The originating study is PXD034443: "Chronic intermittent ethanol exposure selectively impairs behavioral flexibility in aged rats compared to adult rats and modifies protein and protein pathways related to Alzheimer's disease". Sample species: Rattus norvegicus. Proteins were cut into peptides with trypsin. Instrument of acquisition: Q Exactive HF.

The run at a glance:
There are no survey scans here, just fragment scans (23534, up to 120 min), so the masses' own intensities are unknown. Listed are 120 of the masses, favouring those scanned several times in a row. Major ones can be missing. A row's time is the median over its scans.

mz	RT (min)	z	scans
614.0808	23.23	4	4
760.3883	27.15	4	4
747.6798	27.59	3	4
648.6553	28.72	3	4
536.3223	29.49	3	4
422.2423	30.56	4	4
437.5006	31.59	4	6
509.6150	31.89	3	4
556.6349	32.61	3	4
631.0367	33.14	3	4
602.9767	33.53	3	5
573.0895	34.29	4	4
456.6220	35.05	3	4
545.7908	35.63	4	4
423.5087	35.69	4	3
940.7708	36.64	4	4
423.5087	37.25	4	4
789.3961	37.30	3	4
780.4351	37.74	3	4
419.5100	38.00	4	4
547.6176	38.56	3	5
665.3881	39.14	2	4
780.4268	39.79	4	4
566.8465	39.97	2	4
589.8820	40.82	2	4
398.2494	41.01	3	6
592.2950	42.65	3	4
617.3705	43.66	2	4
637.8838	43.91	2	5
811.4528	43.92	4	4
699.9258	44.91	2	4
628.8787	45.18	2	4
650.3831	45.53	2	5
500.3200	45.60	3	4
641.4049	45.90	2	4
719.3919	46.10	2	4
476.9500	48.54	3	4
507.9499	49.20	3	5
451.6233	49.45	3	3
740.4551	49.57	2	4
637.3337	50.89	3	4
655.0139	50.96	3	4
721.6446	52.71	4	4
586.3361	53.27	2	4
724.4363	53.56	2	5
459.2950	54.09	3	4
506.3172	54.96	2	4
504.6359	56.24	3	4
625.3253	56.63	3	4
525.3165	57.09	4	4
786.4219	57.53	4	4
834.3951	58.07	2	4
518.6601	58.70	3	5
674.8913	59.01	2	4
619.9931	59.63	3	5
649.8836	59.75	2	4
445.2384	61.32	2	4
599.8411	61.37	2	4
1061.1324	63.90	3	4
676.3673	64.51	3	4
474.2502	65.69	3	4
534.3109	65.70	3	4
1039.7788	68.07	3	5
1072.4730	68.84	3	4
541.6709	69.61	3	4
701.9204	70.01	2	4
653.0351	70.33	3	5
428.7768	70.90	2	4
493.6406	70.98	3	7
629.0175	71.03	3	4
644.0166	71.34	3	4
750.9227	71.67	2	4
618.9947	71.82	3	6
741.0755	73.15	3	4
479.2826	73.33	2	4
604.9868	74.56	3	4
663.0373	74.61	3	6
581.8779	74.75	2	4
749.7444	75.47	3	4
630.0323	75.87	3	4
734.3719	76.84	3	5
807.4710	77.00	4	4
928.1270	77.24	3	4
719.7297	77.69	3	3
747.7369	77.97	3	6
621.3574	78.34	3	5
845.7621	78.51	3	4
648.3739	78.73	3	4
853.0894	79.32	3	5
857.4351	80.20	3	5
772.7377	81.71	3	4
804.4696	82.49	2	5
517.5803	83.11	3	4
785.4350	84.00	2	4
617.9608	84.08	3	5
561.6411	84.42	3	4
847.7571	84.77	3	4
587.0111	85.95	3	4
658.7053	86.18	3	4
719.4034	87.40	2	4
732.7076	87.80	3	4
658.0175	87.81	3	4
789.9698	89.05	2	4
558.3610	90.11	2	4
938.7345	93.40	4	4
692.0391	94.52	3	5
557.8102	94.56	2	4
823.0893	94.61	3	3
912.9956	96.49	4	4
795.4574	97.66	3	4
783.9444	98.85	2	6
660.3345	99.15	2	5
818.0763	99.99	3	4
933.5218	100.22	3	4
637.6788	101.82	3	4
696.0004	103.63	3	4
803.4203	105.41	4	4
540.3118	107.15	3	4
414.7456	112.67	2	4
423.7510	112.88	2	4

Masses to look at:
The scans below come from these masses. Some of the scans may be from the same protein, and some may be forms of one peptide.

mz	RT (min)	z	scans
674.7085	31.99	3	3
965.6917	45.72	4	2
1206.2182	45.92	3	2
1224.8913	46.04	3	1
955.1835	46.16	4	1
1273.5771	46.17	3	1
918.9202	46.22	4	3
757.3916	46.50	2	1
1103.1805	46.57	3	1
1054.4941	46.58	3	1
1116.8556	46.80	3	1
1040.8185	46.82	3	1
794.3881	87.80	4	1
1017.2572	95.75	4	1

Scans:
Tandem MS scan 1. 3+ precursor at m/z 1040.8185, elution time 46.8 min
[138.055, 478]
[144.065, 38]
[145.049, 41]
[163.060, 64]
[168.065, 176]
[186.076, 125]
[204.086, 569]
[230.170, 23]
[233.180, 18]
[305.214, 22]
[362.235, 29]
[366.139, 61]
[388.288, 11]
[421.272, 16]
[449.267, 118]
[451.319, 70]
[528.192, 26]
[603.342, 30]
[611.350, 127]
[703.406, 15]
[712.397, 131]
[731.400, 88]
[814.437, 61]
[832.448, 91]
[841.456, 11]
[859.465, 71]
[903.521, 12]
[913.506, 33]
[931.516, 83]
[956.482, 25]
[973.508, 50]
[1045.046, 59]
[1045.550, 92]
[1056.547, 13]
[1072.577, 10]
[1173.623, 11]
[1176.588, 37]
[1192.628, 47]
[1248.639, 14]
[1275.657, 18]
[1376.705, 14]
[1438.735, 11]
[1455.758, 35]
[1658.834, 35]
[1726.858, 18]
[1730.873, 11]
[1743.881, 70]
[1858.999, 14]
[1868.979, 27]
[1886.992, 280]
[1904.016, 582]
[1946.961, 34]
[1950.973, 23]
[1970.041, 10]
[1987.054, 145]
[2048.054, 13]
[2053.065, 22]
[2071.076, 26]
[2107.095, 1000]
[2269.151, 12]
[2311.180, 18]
Annotated peaks:
- 451.319: y1
- 611.350: y2
- 712.397: y3
- 859.465: y4
- 973.508: y5
- 1072.577: y6
- 1173.623: y7
- 1455.758: y10
- 362.235: b1
- 449.267: b2
- 603.342: b4
- 731.400: b5
- 832.448: b6
- 931.516: b7
- 1045.550: b8
- 1192.628: b9
- 841.456: y4-H2O
- 956.482: y5-NH3
- 1438.735: y10-NH3
- 814.437: b6-H2O
- 913.506: b7-H2O
- 1275.657: b10-H2O
- 421.272: a2
- 703.406: a5
- 903.521: a7
- 138.055: ox HexNAc fragment
- 144.065: ox HexNAc fragment
- 168.065: ox HexNAc-2H2O
- 186.076: ox HexNAc-H2O
- 204.086: ox HexNAc
- 366.139: ox HexHexNAc
- 528.192: ox Hex2HexNAc
- 1904.016: Y0
- 2107.095: Y1
- 305.214: cleaved tag
Best candidate: (tmtpro)-GSPGQTVN(HexNAc2Hex5)FTC(cam)K(tmtpro)
Match probability: 0.90
Runners-up: nothing close
From: Tyrosine-protein phosphatase non-receptor type substrate 1 (Sirpa, P97710)

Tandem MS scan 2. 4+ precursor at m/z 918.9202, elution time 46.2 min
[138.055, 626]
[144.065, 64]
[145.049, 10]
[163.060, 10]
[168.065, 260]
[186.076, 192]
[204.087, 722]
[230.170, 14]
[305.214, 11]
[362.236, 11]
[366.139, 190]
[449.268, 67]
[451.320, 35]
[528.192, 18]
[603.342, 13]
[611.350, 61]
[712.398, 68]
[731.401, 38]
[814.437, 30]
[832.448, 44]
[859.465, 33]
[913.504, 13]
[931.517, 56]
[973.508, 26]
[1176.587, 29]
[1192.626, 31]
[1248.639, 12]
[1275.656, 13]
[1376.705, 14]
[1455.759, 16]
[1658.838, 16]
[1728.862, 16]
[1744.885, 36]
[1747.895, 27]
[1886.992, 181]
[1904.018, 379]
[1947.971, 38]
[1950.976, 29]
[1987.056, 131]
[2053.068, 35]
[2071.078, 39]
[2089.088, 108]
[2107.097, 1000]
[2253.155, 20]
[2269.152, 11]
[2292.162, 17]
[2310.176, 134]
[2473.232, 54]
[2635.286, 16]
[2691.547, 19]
Annotated peaks:
- 451.320: y1
- 611.350: y2
- 712.398: y3
- 859.465: y4
- 973.508: y5
- 1455.759: y10
- 362.236: b1
- 449.268: b2
- 603.342: b4
- 731.401: b5
- 832.448: b6
- 931.517: b7
- 1192.626: b9
- 814.437: b6-H2O
- 913.504: b7-H2O
- 1275.656: b10-H2O
- 138.055: ox HexNAc fragment
- 144.065: ox HexNAc fragment
- 168.065: ox HexNAc-2H2O
- 186.076: ox HexNAc-H2O
- 204.087: ox HexNAc
- 366.139: ox HexHexNAc
- 528.192: ox Hex2HexNAc
- 1904.018: Y0
- 2107.097: Y1
- 2253.155: Y1+Fuc
- 2310.176: Y2
- 305.214: cleaved tag
Best candidate: (tmtpro)-GSPGQTVN(HexNAc4Hex5Fuc1)FTC(cam)K(tmtpro)
Match probability: 0.90
Runners-up: nothing close
From: Tyrosine-protein phosphatase non-receptor type substrate 1 (Sirpa, P97710)

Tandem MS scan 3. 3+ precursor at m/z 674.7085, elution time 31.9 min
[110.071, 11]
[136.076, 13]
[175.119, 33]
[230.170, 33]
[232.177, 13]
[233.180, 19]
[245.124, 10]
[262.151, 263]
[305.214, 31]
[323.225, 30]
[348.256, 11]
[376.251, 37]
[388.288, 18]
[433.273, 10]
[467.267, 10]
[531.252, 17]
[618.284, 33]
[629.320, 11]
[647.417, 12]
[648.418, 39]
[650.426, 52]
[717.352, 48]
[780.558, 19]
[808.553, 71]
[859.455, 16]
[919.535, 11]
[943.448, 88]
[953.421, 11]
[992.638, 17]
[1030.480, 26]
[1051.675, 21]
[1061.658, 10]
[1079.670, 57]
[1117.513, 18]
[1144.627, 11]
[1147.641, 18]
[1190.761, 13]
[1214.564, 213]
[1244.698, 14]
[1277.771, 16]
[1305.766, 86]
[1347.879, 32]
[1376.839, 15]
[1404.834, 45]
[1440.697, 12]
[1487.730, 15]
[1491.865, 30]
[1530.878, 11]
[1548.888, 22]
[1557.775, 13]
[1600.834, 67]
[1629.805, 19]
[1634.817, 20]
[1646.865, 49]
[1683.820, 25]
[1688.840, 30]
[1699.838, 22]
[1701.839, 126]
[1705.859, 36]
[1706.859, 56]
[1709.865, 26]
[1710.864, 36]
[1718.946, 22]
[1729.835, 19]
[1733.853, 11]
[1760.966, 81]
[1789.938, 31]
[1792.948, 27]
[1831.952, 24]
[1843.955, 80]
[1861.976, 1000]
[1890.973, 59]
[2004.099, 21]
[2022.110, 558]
Annotated peaks:
- 175.119: y1
- 262.151: y2
- 531.252: y5
- 618.284: y6
- 717.352: y7
- 943.448: y9
- 1030.480: y10
- 1117.513: y11
- 1214.564: y12
- 1646.865: y13
- 376.251: b1
- 808.553: b2
- 992.638: b4
- 1079.670: b5
- 1305.766: b7
- 1404.834: b8
- 1491.865: b9
- 1548.888: b10
- 1760.966: b12
- 245.124: y2-NH3
- 1061.658: b5-H2O
- 1530.878: b10-H2O
- 348.256: a1
- 780.558: a2
- 1051.675: a5
- 1277.771: a7
- 1376.839: a8
- 2022.110: prec
- 305.214: cleaved tag
Best candidate: (tmtpro)-AK(tmtpro)PSSPEVSGPDSR
Match probability: 0.99
Runners-up: nothing close
From: Tyrosine-protein phosphatase non-receptor type substrate 1 (Sirpa, P97710)

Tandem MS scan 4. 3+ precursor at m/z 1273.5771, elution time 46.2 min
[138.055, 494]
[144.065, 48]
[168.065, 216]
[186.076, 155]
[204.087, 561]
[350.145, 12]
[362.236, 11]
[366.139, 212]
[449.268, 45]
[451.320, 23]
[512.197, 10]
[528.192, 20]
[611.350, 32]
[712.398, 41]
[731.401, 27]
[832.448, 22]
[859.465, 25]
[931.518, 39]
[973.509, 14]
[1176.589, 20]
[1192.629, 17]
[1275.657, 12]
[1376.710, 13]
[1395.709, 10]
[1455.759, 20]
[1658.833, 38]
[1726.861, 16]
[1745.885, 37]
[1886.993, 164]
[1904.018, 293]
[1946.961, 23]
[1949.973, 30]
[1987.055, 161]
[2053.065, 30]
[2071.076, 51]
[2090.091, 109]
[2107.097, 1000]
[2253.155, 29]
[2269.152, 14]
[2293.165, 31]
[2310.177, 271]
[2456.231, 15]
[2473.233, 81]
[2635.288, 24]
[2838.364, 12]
Annotated peaks:
- 451.320: y1
- 611.350: y2
- 712.398: y3
- 859.465: y4
- 973.509: y5
- 1455.759: y10
- 362.236: b1
- 449.268: b2
- 731.401: b5
- 832.448: b6
- 931.518: b7
- 1192.629: b9
- 1275.657: b10-H2O
- 138.055: ox HexNAc fragment
- 144.065: ox HexNAc fragment
- 168.065: ox HexNAc-2H2O
- 186.076: ox HexNAc-H2O
- 204.087: ox HexNAc
- 366.139: ox HexHexNAc
- 512.197: ox HexHexNAcFuc
- 528.192: ox Hex2HexNAc
- 1904.018: Y0
- 2107.097: Y1
- 2253.155: Y1+Fuc
- 2310.177: Y2
- 2456.231: Y2+Fuc
Best candidate: (tmtpro)-GSPGQTVNFTC(cam)K(tmtpro) with an N-glycan of about 1915 Da, composition not settled
Match probability: 0.90
Runners-up: nothing close
From: Tyrosine-protein phosphatase non-receptor type substrate 1 (Sirpa, P97710)

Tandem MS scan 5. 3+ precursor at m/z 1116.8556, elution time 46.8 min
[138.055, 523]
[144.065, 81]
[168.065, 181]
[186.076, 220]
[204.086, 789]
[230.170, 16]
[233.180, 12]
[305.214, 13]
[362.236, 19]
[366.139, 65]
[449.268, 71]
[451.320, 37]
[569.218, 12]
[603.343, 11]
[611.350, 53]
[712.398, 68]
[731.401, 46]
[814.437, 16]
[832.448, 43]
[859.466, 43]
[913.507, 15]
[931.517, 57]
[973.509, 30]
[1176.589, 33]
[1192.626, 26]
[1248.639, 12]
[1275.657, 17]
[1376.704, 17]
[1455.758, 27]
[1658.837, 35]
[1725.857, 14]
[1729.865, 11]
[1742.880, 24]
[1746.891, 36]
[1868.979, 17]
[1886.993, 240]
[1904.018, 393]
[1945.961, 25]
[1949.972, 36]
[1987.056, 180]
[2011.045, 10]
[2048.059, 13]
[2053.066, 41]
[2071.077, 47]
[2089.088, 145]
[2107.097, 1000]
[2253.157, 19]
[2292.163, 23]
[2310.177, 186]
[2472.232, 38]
Annotated peaks:
- 451.320: y1
- 611.350: y2
- 712.398: y3
- 859.466: y4
- 973.509: y5
- 1455.758: y10
- 362.236: b1
- 449.268: b2
- 603.343: b4
- 731.401: b5
- 832.448: b6
- 931.517: b7
- 1192.626: b9
- 814.437: b6-H2O
- 913.507: b7-H2O
- 1275.657: b10-H2O
- 138.055: ox HexNAc fragment
- 144.065: ox HexNAc fragment
- 168.065: ox HexNAc-2H2O
- 186.076: ox HexNAc-H2O
- 204.086: ox HexNAc
- 366.139: ox HexHexNAc
- 1904.018: Y0
- 2107.097: Y1
- 2253.157: Y1+Fuc
- 2310.177: Y2
- 2472.232: Y3
- 305.214: cleaved tag
Best candidate: (tmtpro)-GSPGQTVN(HexNAc4Hex3Fuc1)FTC(cam)K(tmtpro)
Match probability: 0.90
Runners-up: nothing close
From: Tyrosine-protein phosphatase non-receptor type substrate 1 (Sirpa, P97710)

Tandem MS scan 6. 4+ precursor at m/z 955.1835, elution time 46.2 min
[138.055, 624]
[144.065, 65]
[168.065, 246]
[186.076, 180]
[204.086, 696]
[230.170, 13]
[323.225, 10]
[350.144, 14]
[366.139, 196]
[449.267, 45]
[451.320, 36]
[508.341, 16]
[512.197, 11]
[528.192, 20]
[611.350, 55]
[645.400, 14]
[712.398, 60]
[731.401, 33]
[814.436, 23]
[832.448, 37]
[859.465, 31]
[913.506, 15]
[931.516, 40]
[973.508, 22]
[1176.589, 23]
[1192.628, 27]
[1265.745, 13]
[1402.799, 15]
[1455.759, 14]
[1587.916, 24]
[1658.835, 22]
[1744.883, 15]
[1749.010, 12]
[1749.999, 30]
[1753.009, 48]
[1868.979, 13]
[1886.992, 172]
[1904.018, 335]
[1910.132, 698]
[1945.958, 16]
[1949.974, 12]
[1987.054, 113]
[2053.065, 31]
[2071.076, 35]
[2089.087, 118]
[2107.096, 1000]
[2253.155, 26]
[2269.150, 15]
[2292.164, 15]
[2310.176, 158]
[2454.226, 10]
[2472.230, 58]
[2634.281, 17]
Annotated peaks:
- 451.320: y1
- 611.350: y2
- 712.398: y3
- 859.465: y4
- 973.508: y5
- 1455.759: y10
- 449.267: b2
- 731.401: b5
- 832.448: b6
- 931.516: b7
- 1192.628: b9
- 814.436: b6-H2O
- 913.506: b7-H2O
- 138.055: ox HexNAc fragment
- 144.065: ox HexNAc fragment
- 168.065: ox HexNAc-2H2O
- 186.076: ox HexNAc-H2O
- 204.086: ox HexNAc
- 366.139: ox HexHexNAc
- 528.192: ox Hex2HexNAc
- 1904.018: Y0
- 2107.096: Y1
- 2310.176: Y2
- 2472.230: Y3
- 2634.281: Y4
Best candidate: (tmtpro)-GSPGQTVNFTC(cam)K(tmtpro) plus an N-glycan near 1914 Da; its composition is open
Match probability: 0.90
Runners-up: nothing close
From: Tyrosine-protein phosphatase non-receptor type substrate 1 (Sirpa, P97710)

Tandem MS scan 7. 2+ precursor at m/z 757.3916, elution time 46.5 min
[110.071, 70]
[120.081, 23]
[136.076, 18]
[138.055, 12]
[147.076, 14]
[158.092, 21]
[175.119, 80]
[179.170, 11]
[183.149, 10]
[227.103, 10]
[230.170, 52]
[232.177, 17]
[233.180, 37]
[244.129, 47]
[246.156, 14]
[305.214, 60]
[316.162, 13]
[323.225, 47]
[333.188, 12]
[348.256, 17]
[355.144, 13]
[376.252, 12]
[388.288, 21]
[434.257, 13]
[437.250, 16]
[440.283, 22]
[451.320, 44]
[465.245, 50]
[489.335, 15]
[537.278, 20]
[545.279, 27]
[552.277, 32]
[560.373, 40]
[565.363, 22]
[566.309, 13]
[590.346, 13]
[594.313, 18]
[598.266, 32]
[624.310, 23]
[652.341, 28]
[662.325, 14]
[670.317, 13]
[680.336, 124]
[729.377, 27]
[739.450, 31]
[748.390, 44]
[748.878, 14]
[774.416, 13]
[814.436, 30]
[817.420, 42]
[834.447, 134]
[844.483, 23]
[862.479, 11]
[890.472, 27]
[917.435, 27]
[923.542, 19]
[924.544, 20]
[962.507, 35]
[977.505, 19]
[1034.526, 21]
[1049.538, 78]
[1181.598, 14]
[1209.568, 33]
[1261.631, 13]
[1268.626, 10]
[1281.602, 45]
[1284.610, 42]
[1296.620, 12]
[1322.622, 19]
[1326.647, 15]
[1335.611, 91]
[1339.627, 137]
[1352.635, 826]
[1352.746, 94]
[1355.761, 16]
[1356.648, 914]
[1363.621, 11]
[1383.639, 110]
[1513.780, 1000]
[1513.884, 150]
Annotated peaks:
- 175.119: y1
- 246.156: y2
- 333.188: y3
- 537.278: y5
- 624.310: y6
- 834.447: y8
- 962.507: y9
- 1049.538: y10
- 465.245: b1
- 552.277: b2
- 680.336: b3
- 890.472: b5
- 977.505: b6
- 1034.526: b7
- 1181.598: b8
- 1268.626: b9
- 158.092: y1-NH3
- 316.162: y3-NH3
- 817.420: y8-NH3
- 662.325: b3-H2O
- 437.250: a1
- 652.341: a3
- 862.479: a5
- 748.390: prec-H2O 2+
- 748.878: prec-NH3 2+
- 1513.780: prec
- 120.081: Imm-F
- 305.214: cleaved tag
Best candidate: (tmtpro)-C(cam)SQPLSGFSAR
Match probability: 0.99
Runners-up: nothing close
From: Phosphatidylinositol-3,5-bisphosphate 3-phosphatase MTMR6 (Mtmr6, A0A0G2JXT6)

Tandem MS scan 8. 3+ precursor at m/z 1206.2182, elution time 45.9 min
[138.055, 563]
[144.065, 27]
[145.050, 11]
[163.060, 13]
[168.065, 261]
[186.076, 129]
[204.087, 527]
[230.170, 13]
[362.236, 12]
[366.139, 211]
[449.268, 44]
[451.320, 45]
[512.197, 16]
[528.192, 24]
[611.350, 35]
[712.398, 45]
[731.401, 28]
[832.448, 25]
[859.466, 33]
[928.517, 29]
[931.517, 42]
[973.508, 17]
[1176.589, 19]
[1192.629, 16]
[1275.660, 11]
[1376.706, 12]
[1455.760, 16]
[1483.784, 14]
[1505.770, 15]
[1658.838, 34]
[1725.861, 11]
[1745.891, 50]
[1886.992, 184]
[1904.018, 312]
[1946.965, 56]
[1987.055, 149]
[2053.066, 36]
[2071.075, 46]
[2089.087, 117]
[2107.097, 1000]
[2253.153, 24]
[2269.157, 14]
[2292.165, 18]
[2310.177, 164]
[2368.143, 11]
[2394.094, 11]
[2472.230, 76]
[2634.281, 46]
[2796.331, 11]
Annotated peaks:
- 451.320: y1
- 611.350: y2
- 712.398: y3
- 859.466: y4
- 973.508: y5
- 1455.760: y10
- 362.236: b1
- 449.268: b2
- 731.401: b5
- 832.448: b6
- 931.517: b7
- 1192.629: b9
- 1275.660: b10-H2O
- 138.055: ox HexNAc fragment
- 144.065: ox HexNAc fragment
- 168.065: ox HexNAc-2H2O
- 186.076: ox HexNAc-H2O
- 204.087: ox HexNAc
- 366.139: ox HexHexNAc
- 512.197: ox HexHexNAcFuc
- 528.192: ox Hex2HexNAc
- 1904.018: Y0
- 2107.097: Y1
- 2253.153: Y1+Fuc
- 2310.177: Y2
- 2472.230: Y3
- 2634.281: Y4
- 2796.331: Y5
Best candidate: (tmtpro)-GSPGQTVNFTC(cam)K(tmtpro) carrying about 1712 Da of N-glycan of unsettled composition, taking the precursor as the M+1 isotope peak
Match probability: 0.90
Runners-up: nothing close
From: Tyrosine-protein phosphatase non-receptor type substrate 1 (Sirpa, P97710)

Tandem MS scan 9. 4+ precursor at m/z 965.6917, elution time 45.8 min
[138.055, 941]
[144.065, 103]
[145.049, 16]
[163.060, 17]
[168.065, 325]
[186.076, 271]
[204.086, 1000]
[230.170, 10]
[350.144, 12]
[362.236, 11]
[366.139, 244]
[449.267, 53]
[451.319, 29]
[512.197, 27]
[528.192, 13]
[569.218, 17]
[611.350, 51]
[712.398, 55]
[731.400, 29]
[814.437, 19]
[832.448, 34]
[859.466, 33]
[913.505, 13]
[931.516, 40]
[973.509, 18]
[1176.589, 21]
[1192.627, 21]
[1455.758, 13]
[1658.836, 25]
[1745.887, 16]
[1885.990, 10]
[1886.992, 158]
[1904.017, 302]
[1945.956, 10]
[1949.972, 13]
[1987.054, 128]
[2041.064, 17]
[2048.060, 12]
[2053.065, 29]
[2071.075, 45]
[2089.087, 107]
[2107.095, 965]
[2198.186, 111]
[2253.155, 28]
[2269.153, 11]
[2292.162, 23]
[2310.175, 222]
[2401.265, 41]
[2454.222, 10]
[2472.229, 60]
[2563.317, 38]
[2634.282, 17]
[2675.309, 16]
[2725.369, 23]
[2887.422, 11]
Annotated peaks:
- 451.319: y1
- 611.350: y2
- 712.398: y3
- 859.466: y4
- 973.509: y5
- 1455.758: y10
- 362.236: b1
- 449.267: b2
- 731.400: b5
- 832.448: b6
- 931.516: b7
- 1192.627: b9
- 814.437: b6-H2O
- 913.505: b7-H2O
- 138.055: ox HexNAc fragment
- 144.065: ox HexNAc fragment
- 168.065: ox HexNAc-2H2O
- 186.076: ox HexNAc-H2O
- 204.086: ox HexNAc
- 366.139: ox HexHexNAc
- 512.197: ox HexHexNAcFuc
- 528.192: ox Hex2HexNAc
- 1904.017: Y0
- 2107.095: Y1
- 2253.155: Y1+Fuc
- 2310.175: Y2
- 2472.229: Y3
- 2634.282: Y4
Best candidate: (tmtpro)-GSPGQTVNFTC(cam)K(tmtpro) plus an N-glycan near 1956 Da; its composition is open
Match probability: 0.90
Runners-up: nothing close
From: Tyrosine-protein phosphatase non-receptor type substrate 1 (Sirpa, P97710)

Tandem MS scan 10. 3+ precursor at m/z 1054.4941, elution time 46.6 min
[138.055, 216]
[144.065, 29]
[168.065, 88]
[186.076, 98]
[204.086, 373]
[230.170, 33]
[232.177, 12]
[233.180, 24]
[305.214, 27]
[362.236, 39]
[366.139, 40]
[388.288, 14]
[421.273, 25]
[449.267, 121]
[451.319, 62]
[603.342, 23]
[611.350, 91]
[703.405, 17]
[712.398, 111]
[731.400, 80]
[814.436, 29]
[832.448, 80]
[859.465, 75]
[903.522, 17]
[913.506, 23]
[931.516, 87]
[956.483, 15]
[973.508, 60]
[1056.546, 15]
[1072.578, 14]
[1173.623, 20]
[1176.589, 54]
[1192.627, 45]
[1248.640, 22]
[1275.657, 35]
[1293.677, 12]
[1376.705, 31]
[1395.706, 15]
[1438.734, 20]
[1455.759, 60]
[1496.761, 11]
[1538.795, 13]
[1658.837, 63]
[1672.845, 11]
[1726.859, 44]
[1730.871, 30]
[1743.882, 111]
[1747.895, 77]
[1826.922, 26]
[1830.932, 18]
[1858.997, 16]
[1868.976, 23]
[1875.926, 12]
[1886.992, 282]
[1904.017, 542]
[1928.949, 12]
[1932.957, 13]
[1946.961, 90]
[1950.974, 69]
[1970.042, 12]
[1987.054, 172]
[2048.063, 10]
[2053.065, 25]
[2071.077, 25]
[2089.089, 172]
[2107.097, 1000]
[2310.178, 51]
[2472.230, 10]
Annotated peaks:
- 451.319: y1
- 611.350: y2
- 712.398: y3
- 859.465: y4
- 973.508: y5
- 1072.578: y6
- 1173.623: y7
- 1455.759: y10
- 362.236: b1
- 449.267: b2
- 603.342: b4
- 731.400: b5
- 832.448: b6
- 931.516: b7
- 1192.627: b9
- 1293.677: b10
- 956.483: y5-NH3
- 1438.734: y10-NH3
- 814.436: b6-H2O
- 913.506: b7-H2O
- 1275.657: b10-H2O
- 421.273: a2
- 703.405: a5
- 903.522: a7
- 138.055: ox HexNAc fragment
- 144.065: ox HexNAc fragment
- 168.065: ox HexNAc-2H2O
- 186.076: ox HexNAc-H2O
- 204.086: ox HexNAc
- 366.139: ox HexHexNAc
- 1904.017: Y0
- 2107.097: Y1
- 2310.178: Y2
- 2472.230: Y3
- 305.214: cleaved tag
Best candidate: (tmtpro)-GSPGQTVN(HexNAc3Hex4)FTC(cam)K(tmtpro)
Match probability: 0.90
Runners-up: nothing close
From: Tyrosine-protein phosphatase non-receptor type substrate 1 (Sirpa, P97710)

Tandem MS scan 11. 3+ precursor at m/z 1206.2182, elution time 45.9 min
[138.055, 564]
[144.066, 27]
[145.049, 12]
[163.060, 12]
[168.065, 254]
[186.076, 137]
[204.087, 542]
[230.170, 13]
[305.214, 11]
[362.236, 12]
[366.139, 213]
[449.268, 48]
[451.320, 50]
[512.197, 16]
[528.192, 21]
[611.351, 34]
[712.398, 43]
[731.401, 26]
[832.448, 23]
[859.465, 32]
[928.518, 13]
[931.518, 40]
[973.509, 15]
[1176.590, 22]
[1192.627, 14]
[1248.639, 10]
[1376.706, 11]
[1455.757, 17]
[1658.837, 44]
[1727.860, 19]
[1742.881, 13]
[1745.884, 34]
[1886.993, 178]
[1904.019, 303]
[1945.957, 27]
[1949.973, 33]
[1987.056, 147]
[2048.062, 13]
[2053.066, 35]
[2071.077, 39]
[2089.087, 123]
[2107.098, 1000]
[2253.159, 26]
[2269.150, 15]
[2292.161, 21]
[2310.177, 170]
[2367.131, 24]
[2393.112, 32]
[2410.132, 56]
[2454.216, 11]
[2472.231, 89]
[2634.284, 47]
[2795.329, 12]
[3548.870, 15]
Annotated peaks:
- 451.320: y1
- 611.351: y2
- 712.398: y3
- 859.465: y4
- 973.509: y5
- 1455.757: y10
- 362.236: b1
- 449.268: b2
- 731.401: b5
- 832.448: b6
- 931.518: b7
- 1192.627: b9
- 138.055: ox HexNAc fragment
- 144.066: ox HexNAc fragment
- 168.065: ox HexNAc-2H2O
- 186.076: ox HexNAc-H2O
- 204.087: ox HexNAc
- 366.139: ox HexHexNAc
- 512.197: ox HexHexNAcFuc
- 528.192: ox Hex2HexNAc
- 1904.019: Y0
- 2107.098: Y1
- 2253.159: Y1+Fuc
- 2310.177: Y2
- 2472.231: Y3
- 2634.284: Y4
- 305.214: cleaved tag
Best candidate: (tmtpro)-GSPGQTVNFTC(cam)K(tmtpro) with an N-glycan of about 1712 Da, composition not settled, taking the precursor as the M+1 isotope peak
Match probability: 0.90
Runners-up: nothing close
From: Tyrosine-protein phosphatase non-receptor type substrate 1 (Sirpa, P97710)

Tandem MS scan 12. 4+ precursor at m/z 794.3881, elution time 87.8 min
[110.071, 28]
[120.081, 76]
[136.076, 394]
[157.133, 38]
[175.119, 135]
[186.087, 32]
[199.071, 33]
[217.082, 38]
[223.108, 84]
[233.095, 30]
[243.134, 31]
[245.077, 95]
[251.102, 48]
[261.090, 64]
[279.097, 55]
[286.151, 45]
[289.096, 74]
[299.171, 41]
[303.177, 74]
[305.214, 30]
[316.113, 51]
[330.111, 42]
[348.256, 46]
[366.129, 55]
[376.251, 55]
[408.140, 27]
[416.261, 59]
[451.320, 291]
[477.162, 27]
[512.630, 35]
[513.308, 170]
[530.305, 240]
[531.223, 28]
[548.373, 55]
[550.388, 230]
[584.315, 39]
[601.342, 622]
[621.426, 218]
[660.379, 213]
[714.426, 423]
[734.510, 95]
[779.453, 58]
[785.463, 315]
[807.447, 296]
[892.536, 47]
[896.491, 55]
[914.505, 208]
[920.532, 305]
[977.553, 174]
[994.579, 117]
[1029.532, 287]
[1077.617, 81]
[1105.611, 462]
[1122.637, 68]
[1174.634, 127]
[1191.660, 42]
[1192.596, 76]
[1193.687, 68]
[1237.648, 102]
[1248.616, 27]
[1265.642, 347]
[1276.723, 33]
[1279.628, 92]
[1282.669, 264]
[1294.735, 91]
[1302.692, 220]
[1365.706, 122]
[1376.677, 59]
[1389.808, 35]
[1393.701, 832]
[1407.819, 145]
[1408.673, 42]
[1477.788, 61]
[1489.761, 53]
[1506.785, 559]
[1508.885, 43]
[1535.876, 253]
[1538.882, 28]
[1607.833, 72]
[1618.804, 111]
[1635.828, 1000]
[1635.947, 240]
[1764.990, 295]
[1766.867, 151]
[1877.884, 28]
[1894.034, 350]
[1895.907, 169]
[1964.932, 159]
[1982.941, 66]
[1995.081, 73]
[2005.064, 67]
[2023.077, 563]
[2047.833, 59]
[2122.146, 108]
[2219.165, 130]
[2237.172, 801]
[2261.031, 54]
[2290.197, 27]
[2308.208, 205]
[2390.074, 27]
Annotated peaks:
- 175.119: y1
- 303.177: y2
- 416.261: y3
- 530.305: y4
- 601.342: y5
- 714.426: y6
- 785.463: y7
- 914.505: y8
- 1029.532: y9
- 1192.596: y10
- 1279.628: y11
- 1408.673: y12
- 376.251: b1
- 513.308: b2
- 660.379: b3
- 807.447: b4
- 920.532: b5
- 977.553: b6
- 1105.611: b7
- 1265.642: b8
- 1393.701: b9
- 1506.785: b10
- 1635.828: b11
- 1766.867: b12
- 1895.907: b13
- 1982.941: b14
- 2261.031: b16
- 2390.074: b17
- 286.151: y2-NH3
- 584.315: y5-NH3
- 896.491: y8-H2O
- 1248.616: b8-NH3
- 1376.677: b9-NH3
- 1489.761: b10-NH3
- 1618.804: b11-NH3
- 1877.884: b13-H2O
- 1964.932: b14-H2O
- 348.256: a1
- 779.453: a4
- 892.536: a5
- 1077.617: a7
- 1237.648: a8
- 1365.706: a9
- 1607.833: a11
- 186.087: int GQ
- 199.071: int ES-H2O
- 217.082: int ES
- 223.108: int SY-CO
- 233.095: int EM-CO
- 243.134: int LE
- 245.077: int DE
- 251.102: int SY
- 261.090: int EM
- 279.097: int YD
- 289.096: int QC(cam)
- 299.171: int LGQ
- 316.113: int DEA
- 366.129: int SYD
- 408.140: int YDE
- 477.162: int EMES
- 531.223: int C(cam)QLE
- 110.071: Imm-H
- 120.081: Imm-F
- 136.076: Imm-Y
- 305.214: cleaved tag
Best candidate: (tmtpro)-AHFFLGQC(cam)QLEMESYDEAIANLQR
Match probability: 0.99
Runners-up: nothing close
From: E3 ubiquitin-protein ligase CHIP (Stub1, A6HD62)
Likely co-fragmented peptide: (tmtpro)-RPIAQWHTLQVEEEVDAMLAVK(tmtpro), 4+, precursor 793.69. Ions: y1 451.320, y2 550.388, y3 621.426, y4 734.510, b7 1193.687, b8 1294.735, b9 1407.819, b10 1535.876

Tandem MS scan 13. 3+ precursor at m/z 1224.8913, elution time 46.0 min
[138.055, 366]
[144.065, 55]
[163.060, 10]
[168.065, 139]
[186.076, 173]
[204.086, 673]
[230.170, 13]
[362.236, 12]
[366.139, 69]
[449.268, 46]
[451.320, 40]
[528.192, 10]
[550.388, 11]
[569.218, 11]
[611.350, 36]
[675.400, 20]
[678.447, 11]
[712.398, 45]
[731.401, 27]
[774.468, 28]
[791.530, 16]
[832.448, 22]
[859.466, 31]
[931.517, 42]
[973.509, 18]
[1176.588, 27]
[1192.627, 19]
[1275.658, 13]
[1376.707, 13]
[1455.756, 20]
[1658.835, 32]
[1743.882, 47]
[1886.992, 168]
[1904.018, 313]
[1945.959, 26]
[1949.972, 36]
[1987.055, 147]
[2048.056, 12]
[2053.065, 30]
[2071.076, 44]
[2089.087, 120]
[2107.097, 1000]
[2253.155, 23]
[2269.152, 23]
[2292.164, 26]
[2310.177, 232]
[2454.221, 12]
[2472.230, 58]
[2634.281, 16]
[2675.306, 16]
Annotated peaks:
- 451.320: y1
- 611.350: y2
- 712.398: y3
- 859.466: y4
- 973.509: y5
- 1455.756: y10
- 362.236: b1
- 449.268: b2
- 731.401: b5
- 832.448: b6
- 931.517: b7
- 1192.627: b9
- 1275.658: b10-H2O
- 138.055: ox HexNAc fragment
- 144.065: ox HexNAc fragment
- 168.065: ox HexNAc-2H2O
- 186.076: ox HexNAc-H2O
- 204.086: ox HexNAc
- 366.139: ox HexHexNAc
- 528.192: ox Hex2HexNAc
- 1904.018: Y0
- 2107.097: Y1
- 2253.155: Y1+Fuc
- 2310.177: Y2
- 2472.230: Y3
- 2634.281: Y4
Best candidate: (tmtpro)-GSPGQTVN(HexNAc4Hex5Fuc1)FTC(cam)K(tmtpro)
Match probability: 0.90
Runners-up: nothing close
From: Tyrosine-protein phosphatase non-receptor type substrate 1 (Sirpa, P97710)

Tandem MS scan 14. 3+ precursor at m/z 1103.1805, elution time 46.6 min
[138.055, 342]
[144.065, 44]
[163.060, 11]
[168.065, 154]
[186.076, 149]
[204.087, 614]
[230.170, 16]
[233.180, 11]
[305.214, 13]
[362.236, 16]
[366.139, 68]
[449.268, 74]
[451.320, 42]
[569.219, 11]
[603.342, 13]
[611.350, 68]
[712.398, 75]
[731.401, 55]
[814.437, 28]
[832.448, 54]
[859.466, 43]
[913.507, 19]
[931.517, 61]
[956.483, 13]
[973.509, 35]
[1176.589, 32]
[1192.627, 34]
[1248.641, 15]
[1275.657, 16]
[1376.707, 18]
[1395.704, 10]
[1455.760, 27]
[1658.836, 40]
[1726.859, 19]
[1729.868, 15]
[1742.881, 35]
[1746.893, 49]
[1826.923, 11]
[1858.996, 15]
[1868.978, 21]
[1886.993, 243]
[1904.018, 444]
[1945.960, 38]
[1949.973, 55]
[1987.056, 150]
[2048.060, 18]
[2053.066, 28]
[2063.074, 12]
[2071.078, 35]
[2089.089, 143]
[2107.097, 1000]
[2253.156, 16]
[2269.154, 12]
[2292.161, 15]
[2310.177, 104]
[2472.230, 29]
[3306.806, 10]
Annotated peaks:
- 451.320: y1
- 611.350: y2
- 712.398: y3
- 859.466: y4
- 973.509: y5
- 1455.760: y10
- 362.236: b1
- 449.268: b2
- 603.342: b4
- 731.401: b5
- 832.448: b6
- 931.517: b7
- 1192.627: b9
- 956.483: y5-NH3
- 814.437: b6-H2O
- 913.507: b7-H2O
- 1275.657: b10-H2O
- 138.055: ox HexNAc fragment
- 144.065: ox HexNAc fragment
- 168.065: ox HexNAc-2H2O
- 186.076: ox HexNAc-H2O
- 204.087: ox HexNAc
- 366.139: ox HexHexNAc
- 1904.018: Y0
- 2107.097: Y1
- 2253.156: Y1+Fuc
- 2310.177: Y2
- 2472.230: Y3
- 305.214: cleaved tag
Best candidate: (tmtpro)-GSPGQTVN(HexNAc3Hex4Fuc1)FTC(cam)K(tmtpro)
Match probability: 0.90
Runners-up: nothing close
From: Tyrosine-protein phosphatase non-receptor type substrate 1 (Sirpa, P97710)

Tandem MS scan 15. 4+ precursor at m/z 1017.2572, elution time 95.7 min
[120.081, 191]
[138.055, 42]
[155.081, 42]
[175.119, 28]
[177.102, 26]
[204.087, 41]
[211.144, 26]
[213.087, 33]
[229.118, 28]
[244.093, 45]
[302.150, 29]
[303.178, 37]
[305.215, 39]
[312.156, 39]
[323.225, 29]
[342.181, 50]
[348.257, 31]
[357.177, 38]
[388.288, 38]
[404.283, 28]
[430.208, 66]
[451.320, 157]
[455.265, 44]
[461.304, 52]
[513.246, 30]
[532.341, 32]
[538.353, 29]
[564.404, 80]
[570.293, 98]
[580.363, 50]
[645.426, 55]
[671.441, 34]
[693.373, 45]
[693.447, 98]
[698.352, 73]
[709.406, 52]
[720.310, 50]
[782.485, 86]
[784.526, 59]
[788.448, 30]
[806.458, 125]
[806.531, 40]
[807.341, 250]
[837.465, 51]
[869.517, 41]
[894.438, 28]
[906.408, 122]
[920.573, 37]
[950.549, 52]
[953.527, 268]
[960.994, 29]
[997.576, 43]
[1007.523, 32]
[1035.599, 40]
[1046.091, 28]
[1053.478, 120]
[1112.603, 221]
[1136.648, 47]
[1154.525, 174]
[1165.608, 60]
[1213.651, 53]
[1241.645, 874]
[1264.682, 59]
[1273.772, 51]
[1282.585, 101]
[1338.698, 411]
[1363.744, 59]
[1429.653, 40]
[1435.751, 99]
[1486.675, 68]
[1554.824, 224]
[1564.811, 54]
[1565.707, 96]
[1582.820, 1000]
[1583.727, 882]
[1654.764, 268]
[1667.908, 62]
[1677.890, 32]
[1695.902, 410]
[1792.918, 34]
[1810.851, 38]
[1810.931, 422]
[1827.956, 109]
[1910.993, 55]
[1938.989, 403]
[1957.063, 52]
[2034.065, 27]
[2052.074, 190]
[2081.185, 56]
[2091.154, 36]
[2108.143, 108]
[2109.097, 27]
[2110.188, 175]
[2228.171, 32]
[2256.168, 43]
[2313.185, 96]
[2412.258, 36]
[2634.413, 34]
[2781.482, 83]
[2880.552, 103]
Annotated peaks:
- 175.119: y1
- 303.178: y2
- 720.310: y5
- 807.341: y6
- 906.408: y7
- 1053.478: y8
- 1154.525: y9
- 1282.585: y10
- 1429.653: y11
- 1486.675: y12
- 1583.727: y13
- 1654.764: y14
- 1810.851: y16
- 404.283: b1
- 532.341: b2
- 645.426: b3
- 782.485: b4
- 869.517: b5
- 997.576: b6
- 1112.603: b7
- 1241.645: b8
- 1338.698: b9
- 1435.751: b10
- 1582.820: b11
- 1695.902: b12
- 1810.931: b13
- 1938.989: b14
- 2052.074: b15
- 2109.097: b16
- 2256.168: b17
- 2313.185: b18
- 2412.258: b19
- 1565.707: y13-H2O
- 1564.811: b11-H2O
- 1677.890: b12-H2O
- 1792.918: b13-H2O
- 960.994: b14-H2O 2+
- 2034.065: b15-H2O
- 1213.651: a8
- 1554.824: a11
- 1667.908: a12
- 1910.993: a14
- 2228.171: a17
- 155.081: int PG
- 229.118: int ID
- 244.093: int QD
- 302.150: int PGF
- 342.181: int PPF
- 357.177: int IDQ
- 430.208: int PGFQ
- 455.265: int PPFI
- 570.293: int PPFID
- 698.352: int PPFIDQ
- 120.081: Imm-F
- 305.215: cleaved tag
Best candidate: (tmtpro)-VQIHSQDEPPFIDQLGFGVAPGFQTFVSC(cam)QEQR
Match probability: 0.99
Runners-up: nothing close
From: Acid-sensing ion channel 1 (Asic1, P55926)

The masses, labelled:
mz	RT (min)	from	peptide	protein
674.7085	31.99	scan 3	(tmtpro)-AK(tmtpro)PSSPEVSGPDSR	Sirpa
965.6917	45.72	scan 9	(tmtpro)-GSPGQTVNFTC(cam)K(tmtpro), glycosylated (about 1956 Da of glycan, composition uncertain)	Sirpa
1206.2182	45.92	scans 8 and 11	(tmtpro)-GSPGQTVNFTC(cam)K(tmtpro) with an N-glycan of about 1712 Da, composition not settled, taking the precursor as the M+1 isotope peak	Sirpa
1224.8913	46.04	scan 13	(tmtpro)-GSPGQTVN(HexNAc4Hex5Fuc1)FTC(cam)K(tmtpro)	Sirpa
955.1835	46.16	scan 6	(tmtpro)-GSPGQTVNFTC(cam)K(tmtpro), glycosylated (about 1914 Da of glycan, composition uncertain)	Sirpa
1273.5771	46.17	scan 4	(tmtpro)-GSPGQTVNFTC(cam)K(tmtpro) plus an N-glycan near 1915 Da; its composition is open	Sirpa
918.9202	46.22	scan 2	(tmtpro)-GSPGQTVN(HexNAc4Hex5Fuc1)FTC(cam)K(tmtpro)	Sirpa
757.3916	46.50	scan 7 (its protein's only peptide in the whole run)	(tmtpro)-C(cam)SQPLSGFSAR	Mtmr6 (rests on one peptide)
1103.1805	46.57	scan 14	(tmtpro)-GSPGQTVN(HexNAc3Hex4Fuc1)FTC(cam)K(tmtpro)	Sirpa
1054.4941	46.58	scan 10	(tmtpro)-GSPGQTVN(HexNAc3Hex4)FTC(cam)K(tmtpro)	Sirpa
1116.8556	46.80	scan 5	(tmtpro)-GSPGQTVN(HexNAc4Hex3Fuc1)FTC(cam)K(tmtpro)	Sirpa
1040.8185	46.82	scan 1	(tmtpro)-GSPGQTVN(HexNAc2Hex5)FTC(cam)K(tmtpro)	Sirpa
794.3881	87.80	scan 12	(tmtpro)-AHFFLGQC(cam)QLEMESYDEAIANLQR	Stub1
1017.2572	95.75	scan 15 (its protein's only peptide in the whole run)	(tmtpro)-VQIHSQDEPPFIDQLGFGVAPGFQTFVSC(cam)QEQR	Asic1 (rests on one peptide)

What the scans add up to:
- Scans 1, 2, 3, 4, 5, 6, 8, 9, 10, 11, 13 and 14: 2 peptides of Tyrosine-protein phosphatase non-receptor type substrate 1 (Sirpa, P97710). These scans cover residues 148-173 of its 509 residues.